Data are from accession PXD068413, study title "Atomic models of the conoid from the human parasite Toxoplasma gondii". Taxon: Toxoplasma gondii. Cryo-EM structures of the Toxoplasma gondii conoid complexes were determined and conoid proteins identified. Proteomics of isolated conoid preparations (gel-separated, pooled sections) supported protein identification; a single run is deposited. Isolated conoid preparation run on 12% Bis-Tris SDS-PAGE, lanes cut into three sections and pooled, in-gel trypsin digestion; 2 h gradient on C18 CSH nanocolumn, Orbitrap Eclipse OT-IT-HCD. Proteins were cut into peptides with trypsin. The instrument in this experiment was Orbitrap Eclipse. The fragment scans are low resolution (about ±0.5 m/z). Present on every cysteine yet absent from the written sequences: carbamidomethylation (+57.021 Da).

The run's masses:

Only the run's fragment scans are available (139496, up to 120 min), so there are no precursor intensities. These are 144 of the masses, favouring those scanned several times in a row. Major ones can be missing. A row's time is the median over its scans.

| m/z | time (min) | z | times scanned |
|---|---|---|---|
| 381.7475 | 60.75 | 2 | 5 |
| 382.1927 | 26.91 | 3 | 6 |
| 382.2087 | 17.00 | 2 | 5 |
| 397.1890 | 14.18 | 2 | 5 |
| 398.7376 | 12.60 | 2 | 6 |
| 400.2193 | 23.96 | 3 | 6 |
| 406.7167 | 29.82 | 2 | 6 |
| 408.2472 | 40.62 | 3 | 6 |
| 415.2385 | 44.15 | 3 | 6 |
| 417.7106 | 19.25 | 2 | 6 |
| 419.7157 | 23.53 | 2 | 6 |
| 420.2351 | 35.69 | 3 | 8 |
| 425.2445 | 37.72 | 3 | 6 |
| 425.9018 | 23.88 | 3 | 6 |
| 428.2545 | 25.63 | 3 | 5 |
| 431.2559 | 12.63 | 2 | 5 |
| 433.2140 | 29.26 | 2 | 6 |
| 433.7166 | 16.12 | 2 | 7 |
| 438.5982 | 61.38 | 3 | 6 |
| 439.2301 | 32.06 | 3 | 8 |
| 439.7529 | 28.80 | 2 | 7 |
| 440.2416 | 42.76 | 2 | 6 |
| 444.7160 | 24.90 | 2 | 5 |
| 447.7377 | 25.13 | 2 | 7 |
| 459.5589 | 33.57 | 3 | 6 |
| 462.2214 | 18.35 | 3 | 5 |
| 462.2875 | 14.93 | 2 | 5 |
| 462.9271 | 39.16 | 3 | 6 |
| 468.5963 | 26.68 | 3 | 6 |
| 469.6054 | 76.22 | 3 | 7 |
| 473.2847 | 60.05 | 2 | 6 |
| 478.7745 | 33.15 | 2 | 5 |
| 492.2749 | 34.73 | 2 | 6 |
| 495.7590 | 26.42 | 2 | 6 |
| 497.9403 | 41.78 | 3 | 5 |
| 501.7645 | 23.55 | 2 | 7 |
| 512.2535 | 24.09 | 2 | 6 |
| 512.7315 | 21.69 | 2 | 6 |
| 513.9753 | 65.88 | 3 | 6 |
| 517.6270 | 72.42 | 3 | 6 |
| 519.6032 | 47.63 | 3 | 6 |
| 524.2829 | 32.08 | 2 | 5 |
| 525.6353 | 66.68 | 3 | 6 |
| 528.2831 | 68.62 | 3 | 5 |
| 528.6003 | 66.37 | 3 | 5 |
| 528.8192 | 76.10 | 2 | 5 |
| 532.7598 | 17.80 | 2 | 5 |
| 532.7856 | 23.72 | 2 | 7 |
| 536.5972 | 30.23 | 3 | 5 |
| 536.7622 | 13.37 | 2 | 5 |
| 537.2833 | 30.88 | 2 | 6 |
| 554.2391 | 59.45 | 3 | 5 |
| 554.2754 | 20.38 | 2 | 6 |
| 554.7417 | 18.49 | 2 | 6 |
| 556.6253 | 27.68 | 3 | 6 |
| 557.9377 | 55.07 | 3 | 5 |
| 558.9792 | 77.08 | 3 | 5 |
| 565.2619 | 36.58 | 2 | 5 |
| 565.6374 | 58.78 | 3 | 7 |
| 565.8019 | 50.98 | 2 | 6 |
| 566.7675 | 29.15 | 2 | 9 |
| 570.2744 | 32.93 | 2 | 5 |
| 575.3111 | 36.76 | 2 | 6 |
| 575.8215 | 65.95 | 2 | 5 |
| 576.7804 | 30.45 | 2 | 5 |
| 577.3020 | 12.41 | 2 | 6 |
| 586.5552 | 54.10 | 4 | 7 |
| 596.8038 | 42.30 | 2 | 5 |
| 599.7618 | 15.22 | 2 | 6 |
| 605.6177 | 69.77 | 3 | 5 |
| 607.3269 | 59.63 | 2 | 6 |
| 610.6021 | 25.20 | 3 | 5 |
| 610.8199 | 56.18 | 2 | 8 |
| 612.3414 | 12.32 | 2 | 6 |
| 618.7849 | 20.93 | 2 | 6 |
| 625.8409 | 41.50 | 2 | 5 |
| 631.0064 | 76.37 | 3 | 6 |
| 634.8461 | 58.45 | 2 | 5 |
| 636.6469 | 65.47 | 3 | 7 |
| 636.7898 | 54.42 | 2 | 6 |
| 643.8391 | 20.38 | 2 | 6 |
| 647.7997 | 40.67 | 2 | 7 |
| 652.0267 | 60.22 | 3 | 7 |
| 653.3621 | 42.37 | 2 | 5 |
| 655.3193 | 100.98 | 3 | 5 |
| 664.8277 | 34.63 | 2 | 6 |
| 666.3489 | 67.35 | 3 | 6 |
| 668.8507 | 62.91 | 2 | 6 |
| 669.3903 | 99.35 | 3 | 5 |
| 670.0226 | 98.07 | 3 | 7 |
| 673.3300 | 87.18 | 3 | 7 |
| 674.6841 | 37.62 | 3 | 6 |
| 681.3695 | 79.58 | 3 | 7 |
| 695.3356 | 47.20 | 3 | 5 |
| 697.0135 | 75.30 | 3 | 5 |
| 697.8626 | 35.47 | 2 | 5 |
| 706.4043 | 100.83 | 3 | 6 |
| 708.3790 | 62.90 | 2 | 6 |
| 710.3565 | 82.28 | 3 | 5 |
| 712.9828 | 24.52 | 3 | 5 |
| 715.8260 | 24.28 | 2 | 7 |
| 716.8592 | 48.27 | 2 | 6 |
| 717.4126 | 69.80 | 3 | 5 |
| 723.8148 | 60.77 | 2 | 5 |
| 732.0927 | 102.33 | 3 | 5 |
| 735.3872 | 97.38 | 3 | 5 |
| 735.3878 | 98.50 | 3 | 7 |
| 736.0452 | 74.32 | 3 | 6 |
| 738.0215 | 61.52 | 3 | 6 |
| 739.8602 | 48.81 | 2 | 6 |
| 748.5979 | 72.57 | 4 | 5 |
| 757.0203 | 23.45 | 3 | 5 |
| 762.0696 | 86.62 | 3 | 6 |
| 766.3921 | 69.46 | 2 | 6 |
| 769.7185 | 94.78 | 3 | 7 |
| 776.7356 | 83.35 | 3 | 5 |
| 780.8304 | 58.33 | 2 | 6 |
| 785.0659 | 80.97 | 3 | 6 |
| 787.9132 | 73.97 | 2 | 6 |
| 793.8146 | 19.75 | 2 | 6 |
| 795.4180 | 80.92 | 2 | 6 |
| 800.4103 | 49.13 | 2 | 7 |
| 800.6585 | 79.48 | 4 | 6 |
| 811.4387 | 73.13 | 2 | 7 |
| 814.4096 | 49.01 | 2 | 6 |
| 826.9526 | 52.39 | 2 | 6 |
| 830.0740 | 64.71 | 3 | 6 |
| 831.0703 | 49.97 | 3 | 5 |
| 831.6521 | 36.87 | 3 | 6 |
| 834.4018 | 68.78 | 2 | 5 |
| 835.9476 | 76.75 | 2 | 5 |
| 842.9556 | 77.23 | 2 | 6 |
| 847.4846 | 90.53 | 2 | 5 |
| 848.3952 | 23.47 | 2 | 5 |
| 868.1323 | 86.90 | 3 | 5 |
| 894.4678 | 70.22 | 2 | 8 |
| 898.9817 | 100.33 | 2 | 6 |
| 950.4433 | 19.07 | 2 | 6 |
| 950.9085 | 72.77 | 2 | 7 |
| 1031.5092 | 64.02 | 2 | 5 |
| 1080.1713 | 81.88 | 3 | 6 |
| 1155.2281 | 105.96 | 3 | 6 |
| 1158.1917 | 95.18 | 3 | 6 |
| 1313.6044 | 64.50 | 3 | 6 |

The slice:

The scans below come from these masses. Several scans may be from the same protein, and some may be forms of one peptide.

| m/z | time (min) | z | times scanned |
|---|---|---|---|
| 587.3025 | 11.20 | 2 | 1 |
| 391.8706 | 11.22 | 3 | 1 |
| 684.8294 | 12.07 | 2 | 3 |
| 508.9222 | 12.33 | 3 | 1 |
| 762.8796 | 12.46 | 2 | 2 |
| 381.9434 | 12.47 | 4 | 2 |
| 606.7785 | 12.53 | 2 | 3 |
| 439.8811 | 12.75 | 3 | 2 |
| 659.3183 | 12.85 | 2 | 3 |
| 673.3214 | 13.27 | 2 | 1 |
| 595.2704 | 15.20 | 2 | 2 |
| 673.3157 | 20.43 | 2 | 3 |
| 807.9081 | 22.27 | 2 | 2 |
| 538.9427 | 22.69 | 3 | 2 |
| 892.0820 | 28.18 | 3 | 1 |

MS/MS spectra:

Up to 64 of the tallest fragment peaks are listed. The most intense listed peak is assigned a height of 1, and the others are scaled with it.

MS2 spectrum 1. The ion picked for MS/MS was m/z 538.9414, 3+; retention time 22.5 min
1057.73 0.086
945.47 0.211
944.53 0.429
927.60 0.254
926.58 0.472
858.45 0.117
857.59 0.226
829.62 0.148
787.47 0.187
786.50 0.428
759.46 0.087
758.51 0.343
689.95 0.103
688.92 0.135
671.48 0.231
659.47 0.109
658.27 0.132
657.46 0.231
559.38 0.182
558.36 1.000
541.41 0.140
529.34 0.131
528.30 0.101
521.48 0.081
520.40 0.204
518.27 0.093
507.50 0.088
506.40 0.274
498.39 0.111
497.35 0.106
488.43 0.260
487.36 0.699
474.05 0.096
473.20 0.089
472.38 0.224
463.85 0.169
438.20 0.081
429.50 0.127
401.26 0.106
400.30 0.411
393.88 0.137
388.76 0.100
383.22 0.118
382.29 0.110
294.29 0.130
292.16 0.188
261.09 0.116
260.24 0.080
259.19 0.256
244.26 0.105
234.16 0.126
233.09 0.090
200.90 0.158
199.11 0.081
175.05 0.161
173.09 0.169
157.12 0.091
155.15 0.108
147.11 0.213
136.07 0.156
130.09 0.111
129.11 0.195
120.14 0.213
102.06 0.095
Explained peaks:
244.26 → y4²⁺
382.29 → b3-NH3 or y3-H2O
393.88 → b6²⁺
400.30 → y3
401.26 → y3 isotope
429.50 → b7²⁺
463.85 → b8-H2O²⁺
487.36 → y4
488.43 → y4 isotope
520.40 → b9-H2O²⁺
528.30 → b4
529.34 → b9²⁺
558.36 → y5
559.38 → y5 isotope
671.48 → y6
758.51 → y7
759.46 → y7 isotope
786.50 → b6
787.47 → b6 isotope
829.62 → y8
857.59 → b7
858.45 → b7 isotope
944.53 → b8
945.47 → b8 isotope
1057.73 → b9
Best hit: LREEEEASLASPQR, 99%
From: Gliding-associated protein GAP70 (GAP70, S8F2K4)

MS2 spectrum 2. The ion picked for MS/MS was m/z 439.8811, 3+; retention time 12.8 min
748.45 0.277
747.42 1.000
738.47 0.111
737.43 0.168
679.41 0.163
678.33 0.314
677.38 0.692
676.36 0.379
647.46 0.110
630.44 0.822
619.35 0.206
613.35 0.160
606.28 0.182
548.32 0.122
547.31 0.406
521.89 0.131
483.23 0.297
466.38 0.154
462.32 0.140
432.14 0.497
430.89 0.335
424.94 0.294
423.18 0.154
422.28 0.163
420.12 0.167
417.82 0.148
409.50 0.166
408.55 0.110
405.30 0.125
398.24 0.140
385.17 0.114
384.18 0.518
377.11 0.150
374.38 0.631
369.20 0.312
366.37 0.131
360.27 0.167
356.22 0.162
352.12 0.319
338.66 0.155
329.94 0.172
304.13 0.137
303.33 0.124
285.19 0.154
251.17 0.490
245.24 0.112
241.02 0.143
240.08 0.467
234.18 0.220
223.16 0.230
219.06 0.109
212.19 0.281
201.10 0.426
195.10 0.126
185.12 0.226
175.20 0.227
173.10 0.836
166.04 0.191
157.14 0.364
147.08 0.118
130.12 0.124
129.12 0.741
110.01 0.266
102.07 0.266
Explained peaks:
102.07 → a1
129.12 → y1-H2O
147.08 → y1
240.08 → b2-H2O
285.19 → y2-H2O
303.33 → y2
338.66 → y5²⁺
369.20 → b3-H2O
374.38 → y6²⁺
430.89 → y7²⁺
432.14 → y3
466.38 → y8²⁺
547.31 → y4
548.32 → y4 isotope
676.36 → y5
747.42 → y6
748.45 → y6 isotope
Best hit: EQEAIAEDERK, 99%
From: Gliding-associated protein GAP70 (GAP70, S8F2K4)

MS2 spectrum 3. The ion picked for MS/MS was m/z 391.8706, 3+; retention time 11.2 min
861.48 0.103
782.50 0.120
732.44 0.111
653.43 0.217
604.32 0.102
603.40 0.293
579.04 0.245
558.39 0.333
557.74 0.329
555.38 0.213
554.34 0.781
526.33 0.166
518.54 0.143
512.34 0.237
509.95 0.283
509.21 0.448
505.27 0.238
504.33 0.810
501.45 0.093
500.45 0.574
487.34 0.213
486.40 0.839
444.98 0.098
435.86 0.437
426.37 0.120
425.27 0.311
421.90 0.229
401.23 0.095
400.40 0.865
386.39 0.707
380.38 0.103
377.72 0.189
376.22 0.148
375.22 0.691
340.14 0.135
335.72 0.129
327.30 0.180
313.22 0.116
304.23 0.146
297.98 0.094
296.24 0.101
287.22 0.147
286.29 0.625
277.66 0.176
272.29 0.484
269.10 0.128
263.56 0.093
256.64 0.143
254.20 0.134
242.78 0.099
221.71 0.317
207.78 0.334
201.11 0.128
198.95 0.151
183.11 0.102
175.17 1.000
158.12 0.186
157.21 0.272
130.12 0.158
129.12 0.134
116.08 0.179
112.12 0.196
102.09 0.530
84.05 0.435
Explained peaks:
129.12 → a1
157.21 → b2²⁺ or y1-H2O
175.17 → y1
221.71 → b3²⁺
286.29 → b4²⁺
296.24 → b2-NH3
304.23 → y2
313.22 → b2
335.72 → b5²⁺
340.14 → y8³⁺
375.22 → y3
376.22 → y3 isotope
400.40 → b6²⁺
435.86 → b7²⁺
500.45 → b8²⁺
504.33 → y4
505.27 → y4 isotope
509.21 → y8²⁺
603.40 → y5
604.32 → y5 isotope
732.44 → y6
861.48 → y7
Best hit: RREEVEAER, 99%
From: Gliding-associated protein GAP70 (GAP70, S8F2K4)

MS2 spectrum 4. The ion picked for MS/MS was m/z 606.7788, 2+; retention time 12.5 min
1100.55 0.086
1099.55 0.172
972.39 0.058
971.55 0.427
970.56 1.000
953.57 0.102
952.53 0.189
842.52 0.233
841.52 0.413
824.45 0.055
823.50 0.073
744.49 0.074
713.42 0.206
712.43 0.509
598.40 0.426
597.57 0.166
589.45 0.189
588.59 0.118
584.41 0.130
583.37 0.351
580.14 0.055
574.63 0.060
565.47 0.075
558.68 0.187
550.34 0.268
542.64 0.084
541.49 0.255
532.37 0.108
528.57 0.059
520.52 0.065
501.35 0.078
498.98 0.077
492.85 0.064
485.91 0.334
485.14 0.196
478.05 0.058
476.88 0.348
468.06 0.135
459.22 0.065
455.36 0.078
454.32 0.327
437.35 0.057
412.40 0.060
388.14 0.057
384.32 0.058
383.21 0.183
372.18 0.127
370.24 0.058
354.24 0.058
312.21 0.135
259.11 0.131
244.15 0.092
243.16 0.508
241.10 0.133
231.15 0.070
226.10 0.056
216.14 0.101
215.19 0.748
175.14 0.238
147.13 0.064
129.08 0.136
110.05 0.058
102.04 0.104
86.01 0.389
Explained peaks:
110.05 → imm. H
175.14 → y1
215.19 → a2
243.16 → b2
312.21 → y2
354.24 → b3-H2O
372.18 → b3
383.21 → y3
384.32 → y3 isotope
437.35 → y4-NH3
454.32 → y4
455.36 → y4 isotope
476.88 → y8-H2O²⁺
485.91 → y8²⁺
501.35 → b4
541.49 → y9-H2O²⁺
550.34 → y9²⁺
565.47 → y5-H2O
583.37 → y5
584.41 → y5 isotope
712.43 → y6
713.42 → y6 isotope
823.50 → y7-H2O
841.52 → y7
842.52 → y7 isotope
952.53 → y8-H2O
953.57 → y8-H2O isotope
970.56 → y8
971.55 → y8 isotope
1099.55 → y9
1100.55 → y9 isotope
Best hit: LEEEEEAAHR, 99%
From: Gliding-associated protein GAP70 (GAP70, S8F2K4)

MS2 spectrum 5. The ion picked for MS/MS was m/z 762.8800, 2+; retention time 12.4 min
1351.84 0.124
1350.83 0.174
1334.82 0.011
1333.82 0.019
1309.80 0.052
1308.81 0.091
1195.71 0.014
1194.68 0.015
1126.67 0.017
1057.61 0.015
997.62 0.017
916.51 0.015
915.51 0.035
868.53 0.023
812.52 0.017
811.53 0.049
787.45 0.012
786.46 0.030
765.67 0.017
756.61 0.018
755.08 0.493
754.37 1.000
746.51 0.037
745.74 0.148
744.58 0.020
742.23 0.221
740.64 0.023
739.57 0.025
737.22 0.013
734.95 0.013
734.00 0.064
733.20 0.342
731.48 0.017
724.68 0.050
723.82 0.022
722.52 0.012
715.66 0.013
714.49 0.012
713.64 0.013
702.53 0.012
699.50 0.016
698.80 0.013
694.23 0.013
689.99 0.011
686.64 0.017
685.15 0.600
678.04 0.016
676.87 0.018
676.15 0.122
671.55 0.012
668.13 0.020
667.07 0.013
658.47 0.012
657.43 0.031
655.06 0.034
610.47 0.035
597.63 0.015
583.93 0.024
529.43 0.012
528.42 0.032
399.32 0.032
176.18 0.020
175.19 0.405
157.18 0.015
Explained peaks:
175.19 → y1
399.32 → b3
528.42 → b4
529.43 → b4 isotope
610.47 → y5
657.43 → b5
658.47 → b5 isotope
676.15 → b11²⁺ or y11-H2O²⁺
685.15 → y11²⁺
739.57 → y6
754.37 → precursor-H2O²⁺
786.46 → b6
787.45 → b6 isotope
868.53 → y7
915.51 → b7
916.51 → b7 isotope
1057.61 → b9
1194.68 → b10
1195.71 → b10 isotope
1350.83 → b11
1351.84 → b11 isotope
Best hit: RLEEEEEAAHRR, 99%
From: Gliding-associated protein GAP70 (GAP70, S8F2K4)

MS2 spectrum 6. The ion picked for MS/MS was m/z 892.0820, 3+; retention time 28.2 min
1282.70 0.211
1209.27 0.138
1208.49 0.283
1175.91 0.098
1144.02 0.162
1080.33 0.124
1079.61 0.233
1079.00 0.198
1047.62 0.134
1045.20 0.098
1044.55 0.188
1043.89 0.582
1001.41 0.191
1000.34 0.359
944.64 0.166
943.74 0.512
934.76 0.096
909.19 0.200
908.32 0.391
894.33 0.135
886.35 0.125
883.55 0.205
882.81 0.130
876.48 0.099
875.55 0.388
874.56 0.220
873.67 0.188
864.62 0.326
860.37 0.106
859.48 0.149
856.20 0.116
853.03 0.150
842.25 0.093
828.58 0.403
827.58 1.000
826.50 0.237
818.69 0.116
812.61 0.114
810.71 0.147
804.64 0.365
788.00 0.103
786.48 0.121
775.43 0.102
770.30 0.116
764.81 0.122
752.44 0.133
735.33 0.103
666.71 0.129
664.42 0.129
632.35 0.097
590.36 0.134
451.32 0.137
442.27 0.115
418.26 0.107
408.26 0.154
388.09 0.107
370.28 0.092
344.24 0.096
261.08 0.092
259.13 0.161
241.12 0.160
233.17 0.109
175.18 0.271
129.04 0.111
Explained peaks:
175.18 → y1
241.12 → b2-H2O
259.13 → b2
388.09 → b3
632.35 → y5
664.42 → b12²⁺
764.81 → b14²⁺
770.30 → b7-H2O
859.48 → b8
860.37 → b8 isotope
864.62 → y15²⁺ or b16²⁺
908.32 → y16²⁺
943.74 → y17²⁺
1000.34 → y18²⁺
1043.89 → y19²⁺
1079.00 → y20²⁺
1144.02 → y21²⁺
1208.49 → y22²⁺
Best hit: EEEEASLASPQRAEAEEGKQAEER via the M+1 peak, 95%
From: Gliding-associated protein GAP70 (GAP70, S8F2K4)

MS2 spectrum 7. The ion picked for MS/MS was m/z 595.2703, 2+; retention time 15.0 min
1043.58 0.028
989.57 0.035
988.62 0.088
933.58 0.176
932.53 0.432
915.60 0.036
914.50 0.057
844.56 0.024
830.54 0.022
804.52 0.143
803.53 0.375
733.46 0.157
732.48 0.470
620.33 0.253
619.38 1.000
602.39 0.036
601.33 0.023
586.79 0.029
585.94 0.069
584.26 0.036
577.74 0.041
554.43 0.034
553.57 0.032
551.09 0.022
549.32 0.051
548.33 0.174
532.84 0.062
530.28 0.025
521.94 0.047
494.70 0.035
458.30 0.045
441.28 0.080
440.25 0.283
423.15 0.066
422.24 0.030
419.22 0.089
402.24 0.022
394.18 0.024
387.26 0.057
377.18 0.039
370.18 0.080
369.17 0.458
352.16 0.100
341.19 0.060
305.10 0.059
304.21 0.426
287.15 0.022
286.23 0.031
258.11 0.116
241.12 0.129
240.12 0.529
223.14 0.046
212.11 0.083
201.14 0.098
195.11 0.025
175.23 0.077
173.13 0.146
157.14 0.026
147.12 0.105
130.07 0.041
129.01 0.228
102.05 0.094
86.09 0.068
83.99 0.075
Compared with scan 2, this peptide measures about 128.10 Da lighter. Moved by the same mass: that scan's y2 to 175.23 (y1 here), y3 to 304.21 (y2 here), y4 to 419.22 (y3 here), y5 to 548.33 (y4 here), y6 to 619.38 (y5 here).
Explained peaks:
86.09 → imm. L/I
102.05 → a1
157.14 → y1-H2O
175.23 → y1
240.12 → b2-H2O
258.11 → b2
286.23 → y2-H2O
304.21 → y2
369.17 → b3-H2O
387.26 → b3
419.22 → y3
440.25 → b4-H2O
458.30 → b4
530.28 → y4-H2O
548.33 → y4
549.32 → y4 isotope
554.43 → b5-NH3
601.33 → y5-H2O
602.39 → y5-NH3
619.38 → y5
620.33 → y5 isotope
732.48 → y6
733.46 → y6 isotope
803.53 → y7
804.52 → y7 isotope
914.50 → y8-H2O
915.60 → y8-H2O isotope
932.53 → y8
933.58 → y8 isotope
1043.58 → y9-NH3
Best hit: EQEAIAEDER, 99%
From: Gliding-associated protein GAP70 (GAP70, S8F2K4)

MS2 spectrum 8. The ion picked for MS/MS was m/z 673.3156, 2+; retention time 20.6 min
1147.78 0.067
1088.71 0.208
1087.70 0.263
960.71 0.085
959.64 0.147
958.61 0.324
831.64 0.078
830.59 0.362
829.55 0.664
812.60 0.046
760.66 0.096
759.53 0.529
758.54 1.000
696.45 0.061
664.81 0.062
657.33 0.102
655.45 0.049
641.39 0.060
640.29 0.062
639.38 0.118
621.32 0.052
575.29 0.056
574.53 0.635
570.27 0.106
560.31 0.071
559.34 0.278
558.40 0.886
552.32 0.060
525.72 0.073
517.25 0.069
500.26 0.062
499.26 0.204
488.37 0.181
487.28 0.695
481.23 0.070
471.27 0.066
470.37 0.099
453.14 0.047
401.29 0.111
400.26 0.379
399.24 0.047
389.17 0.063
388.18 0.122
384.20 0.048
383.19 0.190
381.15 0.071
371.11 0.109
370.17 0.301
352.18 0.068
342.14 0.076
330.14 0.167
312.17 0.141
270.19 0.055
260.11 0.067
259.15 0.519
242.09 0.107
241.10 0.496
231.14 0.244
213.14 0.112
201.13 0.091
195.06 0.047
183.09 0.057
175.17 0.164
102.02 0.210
Relative to scan 1, this peptide measures about 269.19 Da lighter. Recurring here: that scan's y3, y4, y5, y7 and y8. Shifted by that mass: scan 1's b4 to 259.15 (b2 here), b6 to 517.25 (b4 here).
Explained peaks:
102.02 → a1
175.17 → y1
231.14 → a2
241.10 → b2-H2O
259.15 → b2
370.17 → b3-H2O
371.11 → b3-H2O isotope
383.19 → y3-NH3
384.20 → y3-NH3 isotope
388.18 → b3
400.26 → y3
401.29 → y3 isotope
470.37 → y4-NH3
487.28 → y4
488.37 → y4 isotope
499.26 → b4-H2O
517.25 → b4
558.40 → y5
559.34 → y5 isotope
570.27 → b5-H2O
657.33 → b6-H2O
758.54 → y7
759.53 → y7 isotope
812.60 → y8-NH3
829.55 → y8
830.59 → y8 isotope
958.61 → y9
959.64 → y9 isotope
1087.70 → y10
1088.71 → y10 isotope
Best hit: EEEEASLASPQR, 99%
From: Gliding-associated protein GAP70 (GAP70, S8F2K4)

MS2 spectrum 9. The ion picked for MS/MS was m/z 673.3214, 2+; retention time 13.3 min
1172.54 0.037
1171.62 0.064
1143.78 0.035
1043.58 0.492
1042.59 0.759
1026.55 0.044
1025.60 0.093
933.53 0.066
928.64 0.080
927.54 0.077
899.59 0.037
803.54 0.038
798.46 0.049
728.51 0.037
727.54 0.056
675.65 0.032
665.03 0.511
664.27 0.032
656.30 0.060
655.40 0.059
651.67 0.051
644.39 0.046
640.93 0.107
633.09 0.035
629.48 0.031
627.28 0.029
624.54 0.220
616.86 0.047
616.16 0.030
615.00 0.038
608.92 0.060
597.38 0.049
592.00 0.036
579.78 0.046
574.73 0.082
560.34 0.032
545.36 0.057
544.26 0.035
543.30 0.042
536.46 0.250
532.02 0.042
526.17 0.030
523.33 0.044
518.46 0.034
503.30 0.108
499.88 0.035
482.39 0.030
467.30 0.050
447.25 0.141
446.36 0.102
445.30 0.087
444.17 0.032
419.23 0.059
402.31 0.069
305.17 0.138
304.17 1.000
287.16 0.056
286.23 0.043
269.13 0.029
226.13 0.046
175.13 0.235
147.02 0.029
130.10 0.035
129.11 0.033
Against scan 7, the neutral mass is about 156.10 Da heavier. Shared peaks include scan 7's y1, y2, y3 and y7. Moved by the same mass: that scan's b3 to 543.30 (b4 here).
Explained peaks:
129.11 → a1
175.13 → y1
269.13 → b2-NH3
287.16 → y2-NH3
304.17 → y2
419.23 → y3
543.30 → b4
597.38 → b5-NH3
727.54 → b6
798.46 → b7
803.54 → y7
927.54 → b8
1025.60 → b9-NH3
1026.55 → b9-NH3 isotope
1042.59 → b9
1043.58 → b9 isotope
Best hit: REQEAIAEDER, 99%
From: Gliding-associated protein GAP70 (GAP70, S8F2K4)

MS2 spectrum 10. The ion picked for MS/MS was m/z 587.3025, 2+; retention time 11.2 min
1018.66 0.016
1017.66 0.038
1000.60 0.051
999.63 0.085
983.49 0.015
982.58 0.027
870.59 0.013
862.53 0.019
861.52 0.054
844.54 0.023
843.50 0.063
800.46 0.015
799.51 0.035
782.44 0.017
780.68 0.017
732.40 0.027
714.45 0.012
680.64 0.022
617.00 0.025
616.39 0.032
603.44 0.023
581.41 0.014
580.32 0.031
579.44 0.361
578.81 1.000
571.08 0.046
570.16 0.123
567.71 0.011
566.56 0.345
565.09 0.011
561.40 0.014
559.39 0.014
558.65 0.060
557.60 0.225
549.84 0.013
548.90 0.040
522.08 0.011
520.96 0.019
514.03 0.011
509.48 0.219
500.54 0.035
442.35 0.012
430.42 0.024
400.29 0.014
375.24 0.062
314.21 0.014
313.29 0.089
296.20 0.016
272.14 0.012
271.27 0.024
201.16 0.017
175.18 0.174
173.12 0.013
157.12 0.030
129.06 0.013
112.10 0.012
Same neutral mass as scan 3, in a different charge state and at about the same time. The peaks in common include scan 3's b2, y1, y3, y5, y6, y7 and y8²⁺.
Explained peaks:
157.12 → y1-H2O
175.18 → y1
313.29 → b2
375.24 → y3
509.48 → y8²⁺
603.44 → y5
732.40 → y6
799.51 → b6
800.46 → b6 isotope
843.50 → y7-H2O
861.52 → y7
862.53 → y7 isotope
982.58 → b8-NH3
983.49 → b8-NH3 isotope
999.63 → b8
1017.66 → y8
1018.66 → y8 isotope
Best hit: RREEVEAER, 99%
From: Gliding-associated protein GAP70 (GAP70, S8F2K4)

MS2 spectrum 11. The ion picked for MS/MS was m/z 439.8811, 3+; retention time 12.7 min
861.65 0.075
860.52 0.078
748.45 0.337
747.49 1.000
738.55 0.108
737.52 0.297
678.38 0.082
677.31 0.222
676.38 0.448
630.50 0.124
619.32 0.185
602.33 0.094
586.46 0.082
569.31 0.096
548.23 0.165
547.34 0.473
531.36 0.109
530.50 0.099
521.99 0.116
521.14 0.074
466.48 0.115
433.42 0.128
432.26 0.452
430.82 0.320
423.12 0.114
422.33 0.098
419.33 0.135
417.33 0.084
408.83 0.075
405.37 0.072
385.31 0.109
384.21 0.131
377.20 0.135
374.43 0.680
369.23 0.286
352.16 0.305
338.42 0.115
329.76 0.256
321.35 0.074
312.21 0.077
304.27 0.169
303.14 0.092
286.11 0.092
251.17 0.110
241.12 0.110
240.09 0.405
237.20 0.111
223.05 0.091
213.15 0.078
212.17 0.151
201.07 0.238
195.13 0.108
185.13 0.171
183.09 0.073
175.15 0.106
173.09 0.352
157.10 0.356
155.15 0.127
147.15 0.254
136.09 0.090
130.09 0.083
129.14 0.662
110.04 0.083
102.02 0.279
Same precursor as scan 2 and at about the same time. Recurring here: that scan's y2, y3, y4, y5, y6, y6²⁺, y7²⁺ and y8²⁺.
Explained peaks:
129.14 → y1-H2O
147.15 → y1
303.14 → y2
369.23 → b3-H2O
374.43 → y6²⁺
377.20 → b7-H2O²⁺
430.82 → y7²⁺
432.26 → y3
433.42 → y3 isotope
466.48 → y8²⁺
547.34 → y4
548.23 → y4 isotope
586.46 → b10²⁺
676.38 → y5
677.31 → y5 isotope
747.49 → y6
748.45 → y6 isotope
860.52 → y7
Best hit: EQEAIAEDERK, 99%
From: Gliding-associated protein GAP70 (GAP70, S8F2K4)

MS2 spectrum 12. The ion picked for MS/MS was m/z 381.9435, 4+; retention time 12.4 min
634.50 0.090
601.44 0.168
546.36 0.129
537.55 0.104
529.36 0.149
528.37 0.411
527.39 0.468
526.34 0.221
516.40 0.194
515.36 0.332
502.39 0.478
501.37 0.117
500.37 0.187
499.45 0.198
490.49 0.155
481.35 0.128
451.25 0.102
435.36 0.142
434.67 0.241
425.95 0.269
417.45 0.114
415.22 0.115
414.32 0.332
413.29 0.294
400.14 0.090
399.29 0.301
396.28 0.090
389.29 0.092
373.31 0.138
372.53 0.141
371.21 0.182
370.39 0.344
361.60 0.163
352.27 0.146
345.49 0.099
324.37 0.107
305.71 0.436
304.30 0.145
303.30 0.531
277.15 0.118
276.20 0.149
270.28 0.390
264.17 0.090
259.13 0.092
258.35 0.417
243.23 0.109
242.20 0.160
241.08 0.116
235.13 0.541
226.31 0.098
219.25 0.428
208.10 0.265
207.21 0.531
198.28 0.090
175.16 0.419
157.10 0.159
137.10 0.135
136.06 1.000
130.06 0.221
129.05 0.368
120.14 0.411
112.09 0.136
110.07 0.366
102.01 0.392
Explained peaks:
110.07 → imm. H
129.05 → a1
175.16 → y1
242.20 → a2
270.28 → b2
370.39 → y6²⁺
399.29 → b3
400.14 → b3 isotope
499.45 → y8²⁺
Best hit: RLEEEEEAAHRR, 99%
From: Gliding-associated protein GAP70 (GAP70, S8F2K4)

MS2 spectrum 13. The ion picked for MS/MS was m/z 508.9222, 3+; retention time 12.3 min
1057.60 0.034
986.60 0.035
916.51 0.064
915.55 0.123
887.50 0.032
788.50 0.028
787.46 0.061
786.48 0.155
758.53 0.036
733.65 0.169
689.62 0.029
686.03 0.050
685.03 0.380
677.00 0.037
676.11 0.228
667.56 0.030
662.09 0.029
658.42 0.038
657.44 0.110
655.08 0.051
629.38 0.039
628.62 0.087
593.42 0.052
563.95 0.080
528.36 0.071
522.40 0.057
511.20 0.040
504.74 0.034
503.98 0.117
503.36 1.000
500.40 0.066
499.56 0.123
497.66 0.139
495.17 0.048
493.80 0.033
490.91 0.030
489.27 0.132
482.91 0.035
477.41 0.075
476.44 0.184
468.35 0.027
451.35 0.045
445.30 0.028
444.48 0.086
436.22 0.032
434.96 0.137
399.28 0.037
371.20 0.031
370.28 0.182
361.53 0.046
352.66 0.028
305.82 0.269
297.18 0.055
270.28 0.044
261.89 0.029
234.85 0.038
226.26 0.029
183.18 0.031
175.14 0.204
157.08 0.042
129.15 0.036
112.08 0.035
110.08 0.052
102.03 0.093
The same neutral mass as scan 12, in a different charge state and at about the same time. Shared peaks include that scan's b2, b3, y1, y6²⁺ and y8²⁺.
Explained peaks:
110.08 → imm. H
129.15 → a1
175.14 → y1
270.28 → b2
305.82 → y5²⁺
370.28 → y6²⁺
399.28 → b3
434.96 → y7²⁺
468.35 → y3
493.80 → b8²⁺
499.56 → y8²⁺
503.36 → precursor-H2O³⁺
522.40 → y4-NH3
528.36 → b4
563.95 → y9²⁺
593.42 → y5-NH3
628.62 → y10²⁺
657.44 → b5
658.42 → b5 isotope
676.11 → b11²⁺ or y11-H2O²⁺
685.03 → y11²⁺
786.48 → b6
787.46 → b6 isotope
915.55 → b7
916.51 → b7 isotope
986.60 → b8
1057.60 → b9
Best hit: RLEEEEEAAHRR, 99%
From: Gliding-associated protein GAP70 (GAP70, S8F2K4)

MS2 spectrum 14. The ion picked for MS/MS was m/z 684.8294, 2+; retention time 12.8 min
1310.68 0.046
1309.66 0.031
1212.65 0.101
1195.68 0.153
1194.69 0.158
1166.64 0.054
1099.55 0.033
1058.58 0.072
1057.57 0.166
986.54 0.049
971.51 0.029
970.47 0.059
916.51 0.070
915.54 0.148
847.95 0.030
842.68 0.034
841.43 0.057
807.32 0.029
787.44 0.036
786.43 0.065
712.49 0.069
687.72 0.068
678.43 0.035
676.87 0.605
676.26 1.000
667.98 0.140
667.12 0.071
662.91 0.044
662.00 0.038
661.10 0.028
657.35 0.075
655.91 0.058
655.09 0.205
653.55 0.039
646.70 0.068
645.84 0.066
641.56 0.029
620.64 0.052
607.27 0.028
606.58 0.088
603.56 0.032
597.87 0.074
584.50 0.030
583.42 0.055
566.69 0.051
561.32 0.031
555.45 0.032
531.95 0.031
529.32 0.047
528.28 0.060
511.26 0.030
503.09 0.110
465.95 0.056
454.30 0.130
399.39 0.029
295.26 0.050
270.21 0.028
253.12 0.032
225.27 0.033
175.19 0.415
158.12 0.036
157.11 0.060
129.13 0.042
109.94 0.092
Relative to scan 13, the neutral mass is about 156.10 Da lighter. The peaks in common include that scan's b3, b4, b5, b6, b7, b8, b9 and y1.
Explained peaks:
129.13 → a1
157.11 → y1-H2O
175.19 → y1
270.21 → b2
295.26 → y2-NH3
399.39 → b3
454.30 → y4
511.26 → b4-NH3
528.28 → b4
583.42 → y5
657.35 → b5
676.26 → precursor-H2O²⁺
712.49 → y6
786.43 → b6
787.44 → b6 isotope
841.43 → y7
915.54 → b7
916.51 → b7 isotope
970.47 → y8
971.51 → y8 isotope
986.54 → b8
1057.57 → b9
1058.58 → b9 isotope
1099.55 → y9
1166.64 → a10
1194.69 → b10
1212.65 → y10
Best hit: RLEEEEEAAHR, 99%
From: Gliding-associated protein GAP70 (GAP70, S8F2K4)

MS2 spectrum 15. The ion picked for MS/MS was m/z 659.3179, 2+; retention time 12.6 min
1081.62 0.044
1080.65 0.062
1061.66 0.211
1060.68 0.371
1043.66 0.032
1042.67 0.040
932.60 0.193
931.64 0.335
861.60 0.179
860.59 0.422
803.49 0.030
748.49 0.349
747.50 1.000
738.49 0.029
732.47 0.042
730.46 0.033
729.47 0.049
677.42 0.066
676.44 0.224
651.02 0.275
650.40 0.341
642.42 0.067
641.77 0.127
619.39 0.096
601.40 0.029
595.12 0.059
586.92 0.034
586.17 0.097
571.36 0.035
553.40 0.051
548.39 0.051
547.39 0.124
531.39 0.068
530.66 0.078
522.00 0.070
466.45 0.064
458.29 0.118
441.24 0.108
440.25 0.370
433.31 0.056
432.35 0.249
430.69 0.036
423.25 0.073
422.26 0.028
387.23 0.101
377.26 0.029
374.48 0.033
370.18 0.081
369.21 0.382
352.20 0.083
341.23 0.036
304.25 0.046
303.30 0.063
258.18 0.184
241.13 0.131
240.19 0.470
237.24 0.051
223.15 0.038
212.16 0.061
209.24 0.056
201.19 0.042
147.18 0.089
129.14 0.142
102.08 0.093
The same neutral mass as scan 2, in a different charge state and at about the same time. Shared peaks include scan 2's y1, y2, y3, y4, y5, y6, y6²⁺ and y8²⁺.
Explained peaks:
102.08 → a1
129.14 → y1-H2O
147.18 → y1
240.19 → b2-H2O
258.18 → b2
303.30 → y2
369.21 → b3-H2O
374.48 → y6²⁺
387.23 → b3
432.35 → y3
433.31 → y3 isotope
440.25 → b4-H2O
458.29 → b4
466.45 → y8²⁺
547.39 → y4
548.39 → y4 isotope
553.40 → b5-H2O
571.36 → b5
642.42 → b6
650.40 → precursor-H2O²⁺
676.44 → y5
677.42 → y5 isotope
729.47 → y6-H2O
747.50 → y6
748.49 → y6 isotope
860.59 → y7
861.60 → y7 isotope
931.64 → y8
932.60 → y8 isotope
1042.67 → y9-H2O
1060.68 → y9
1061.66 → y9 isotope
Best hit: EQEAIAEDERK, 99%
From: Gliding-associated protein GAP70 (GAP70, S8F2K4)

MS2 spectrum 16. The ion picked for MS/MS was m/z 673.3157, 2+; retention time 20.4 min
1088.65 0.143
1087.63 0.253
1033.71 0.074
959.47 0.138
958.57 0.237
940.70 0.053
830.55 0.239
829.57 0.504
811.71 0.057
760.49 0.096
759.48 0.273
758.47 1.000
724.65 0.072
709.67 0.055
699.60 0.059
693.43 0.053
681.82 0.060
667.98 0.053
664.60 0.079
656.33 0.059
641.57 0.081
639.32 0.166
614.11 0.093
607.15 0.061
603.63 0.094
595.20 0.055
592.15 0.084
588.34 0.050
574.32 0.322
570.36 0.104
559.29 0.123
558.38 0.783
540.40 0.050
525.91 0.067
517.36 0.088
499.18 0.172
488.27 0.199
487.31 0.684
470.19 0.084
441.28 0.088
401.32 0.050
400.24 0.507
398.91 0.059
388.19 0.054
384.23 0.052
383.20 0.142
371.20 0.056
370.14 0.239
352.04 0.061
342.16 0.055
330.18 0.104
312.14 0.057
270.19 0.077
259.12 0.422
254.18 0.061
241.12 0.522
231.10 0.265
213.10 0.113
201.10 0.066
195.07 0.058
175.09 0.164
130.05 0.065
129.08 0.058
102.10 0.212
The same precursor as scan 8 and at about the same time. The peaks in common include scan 8's y1, y3, y4, y5, y7, y8, y9 and y10.
Explained peaks:
102.10 → a1
175.09 → y1
231.10 → a2
241.12 → b2-H2O
259.12 → b2
370.14 → b3-H2O
383.20 → y3-NH3
384.23 → y3-NH3 isotope
388.19 → b3
400.24 → y3
401.32 → y3 isotope
470.19 → y4-NH3
487.31 → y4
488.27 → y4 isotope
499.18 → b4-H2O
517.36 → b4
540.40 → y5-H2O
558.38 → y5
559.29 → y5 isotope
570.36 → b5-H2O
588.34 → b5
664.60 → precursor-H2O²⁺
758.47 → y7
759.48 → y7 isotope
829.57 → y8
830.55 → y8 isotope
958.57 → y9
959.47 → y9 isotope
1087.63 → y10
1088.65 → y10 isotope
Best hit: EEEEASLASPQR, 99%
From: Gliding-associated protein GAP70 (GAP70, S8F2K4)

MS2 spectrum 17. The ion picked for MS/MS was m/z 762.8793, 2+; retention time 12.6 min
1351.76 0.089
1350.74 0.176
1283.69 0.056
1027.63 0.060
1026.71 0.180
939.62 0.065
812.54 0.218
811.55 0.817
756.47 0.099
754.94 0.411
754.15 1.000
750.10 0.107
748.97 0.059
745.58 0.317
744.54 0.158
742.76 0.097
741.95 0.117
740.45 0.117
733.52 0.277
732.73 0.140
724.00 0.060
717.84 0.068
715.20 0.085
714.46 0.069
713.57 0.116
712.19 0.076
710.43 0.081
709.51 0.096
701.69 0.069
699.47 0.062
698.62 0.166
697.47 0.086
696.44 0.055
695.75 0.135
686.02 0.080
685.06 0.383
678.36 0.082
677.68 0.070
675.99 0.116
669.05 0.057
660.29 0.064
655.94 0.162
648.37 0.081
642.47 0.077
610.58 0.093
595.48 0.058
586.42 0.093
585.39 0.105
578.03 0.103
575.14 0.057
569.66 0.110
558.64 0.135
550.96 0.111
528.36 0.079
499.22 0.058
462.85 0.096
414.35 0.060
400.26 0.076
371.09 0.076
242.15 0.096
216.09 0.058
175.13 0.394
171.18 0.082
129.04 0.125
Same neutral mass as scan 13, at another charge and at about the same time. The peaks in common include that scan's b4, y1, y8²⁺ and y11²⁺.
Explained peaks:
129.04 → a1
175.13 → y1
242.15 → a2
371.09 → a3
499.22 → y8²⁺
528.36 → b4
610.58 → y5
675.99 → b11²⁺ or y11-H2O²⁺
685.06 → y11²⁺
754.15 → precursor-H2O²⁺
1350.74 → b11
1351.76 → b11 isotope
Best hit: RLEEEEEAAHRR, 85%; else anything else, 15%
From: Gliding-associated protein GAP70 (GAP70, S8F2K4)

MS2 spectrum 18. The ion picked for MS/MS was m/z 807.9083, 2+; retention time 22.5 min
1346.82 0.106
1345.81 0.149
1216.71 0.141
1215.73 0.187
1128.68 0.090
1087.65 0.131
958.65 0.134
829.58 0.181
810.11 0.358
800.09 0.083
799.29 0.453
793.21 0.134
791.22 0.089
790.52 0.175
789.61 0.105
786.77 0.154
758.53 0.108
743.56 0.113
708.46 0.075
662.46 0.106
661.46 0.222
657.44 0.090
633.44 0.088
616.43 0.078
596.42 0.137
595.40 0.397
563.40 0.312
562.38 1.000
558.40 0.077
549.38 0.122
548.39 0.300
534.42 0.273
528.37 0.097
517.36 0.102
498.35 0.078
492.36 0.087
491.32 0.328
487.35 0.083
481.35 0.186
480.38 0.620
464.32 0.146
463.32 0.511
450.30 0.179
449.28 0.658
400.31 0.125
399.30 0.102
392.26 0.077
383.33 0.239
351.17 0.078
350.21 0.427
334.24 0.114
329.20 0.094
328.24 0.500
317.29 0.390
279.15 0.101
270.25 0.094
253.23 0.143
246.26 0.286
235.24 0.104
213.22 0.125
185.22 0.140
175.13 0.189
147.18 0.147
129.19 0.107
The same neutral mass as scan 1, in a different charge state and at about the same time. The peaks in common include that scan's b4, y3, y4, y5 and y8.
Explained peaks:
175.13 → y1
253.23 → b2-NH3
270.25 → b2
383.33 → y3-NH3
399.30 → b3
400.31 → y3
487.35 → y4
528.37 → b4
558.40 → y5
657.44 → b5
758.53 → y7 or a6
799.29 → precursor-H2O²⁺
829.58 → y8
958.65 → y9
1087.65 → y10
1128.68 → b10
1215.73 → b11
1345.81 → y12
1346.82 → y12 isotope
Best hit: LREEEEASLASPQR, 99%
From: Gliding-associated protein GAP70 (GAP70, S8F2K4)

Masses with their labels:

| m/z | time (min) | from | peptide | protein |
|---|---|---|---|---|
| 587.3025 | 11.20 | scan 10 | RREEVEAER | GAP70 |
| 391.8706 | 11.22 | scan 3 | RREEVEAER | GAP70 |
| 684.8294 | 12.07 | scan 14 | RLEEEEEAAHR | GAP70 |
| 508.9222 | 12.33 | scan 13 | RLEEEEEAAHRR | GAP70 |
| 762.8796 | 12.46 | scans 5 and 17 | RLEEEEEAAHRR | GAP70 |
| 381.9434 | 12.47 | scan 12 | RLEEEEEAAHRR | GAP70 |
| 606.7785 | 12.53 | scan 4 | LEEEEEAAHR | GAP70 |
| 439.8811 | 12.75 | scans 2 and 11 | EQEAIAEDERK | GAP70 |
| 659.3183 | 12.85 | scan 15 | EQEAIAEDERK | GAP70 |
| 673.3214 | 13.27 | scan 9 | REQEAIAEDER | GAP70 |
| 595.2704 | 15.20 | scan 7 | EQEAIAEDER | GAP70 |
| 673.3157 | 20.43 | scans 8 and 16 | EEEEASLASPQR | GAP70 |
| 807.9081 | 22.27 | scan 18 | LREEEEASLASPQR | GAP70 |
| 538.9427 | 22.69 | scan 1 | LREEEEASLASPQR | GAP70 |
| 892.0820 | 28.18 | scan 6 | EEEEASLASPQRAEAEEGKQAEER via the M+1 peak | GAP70 |

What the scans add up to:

- Scans 1, 2, 3, 4, 5, 6, 7, 8, 9, 10, 11, 12, 13, 14, 15, 16, 17 and 18: 10 peptides of Gliding-associated protein GAP70 (GAP70, S8F2K4). These scans cover residues 27-38, 57-82, 230-238 and 240-251 of its 353 residues.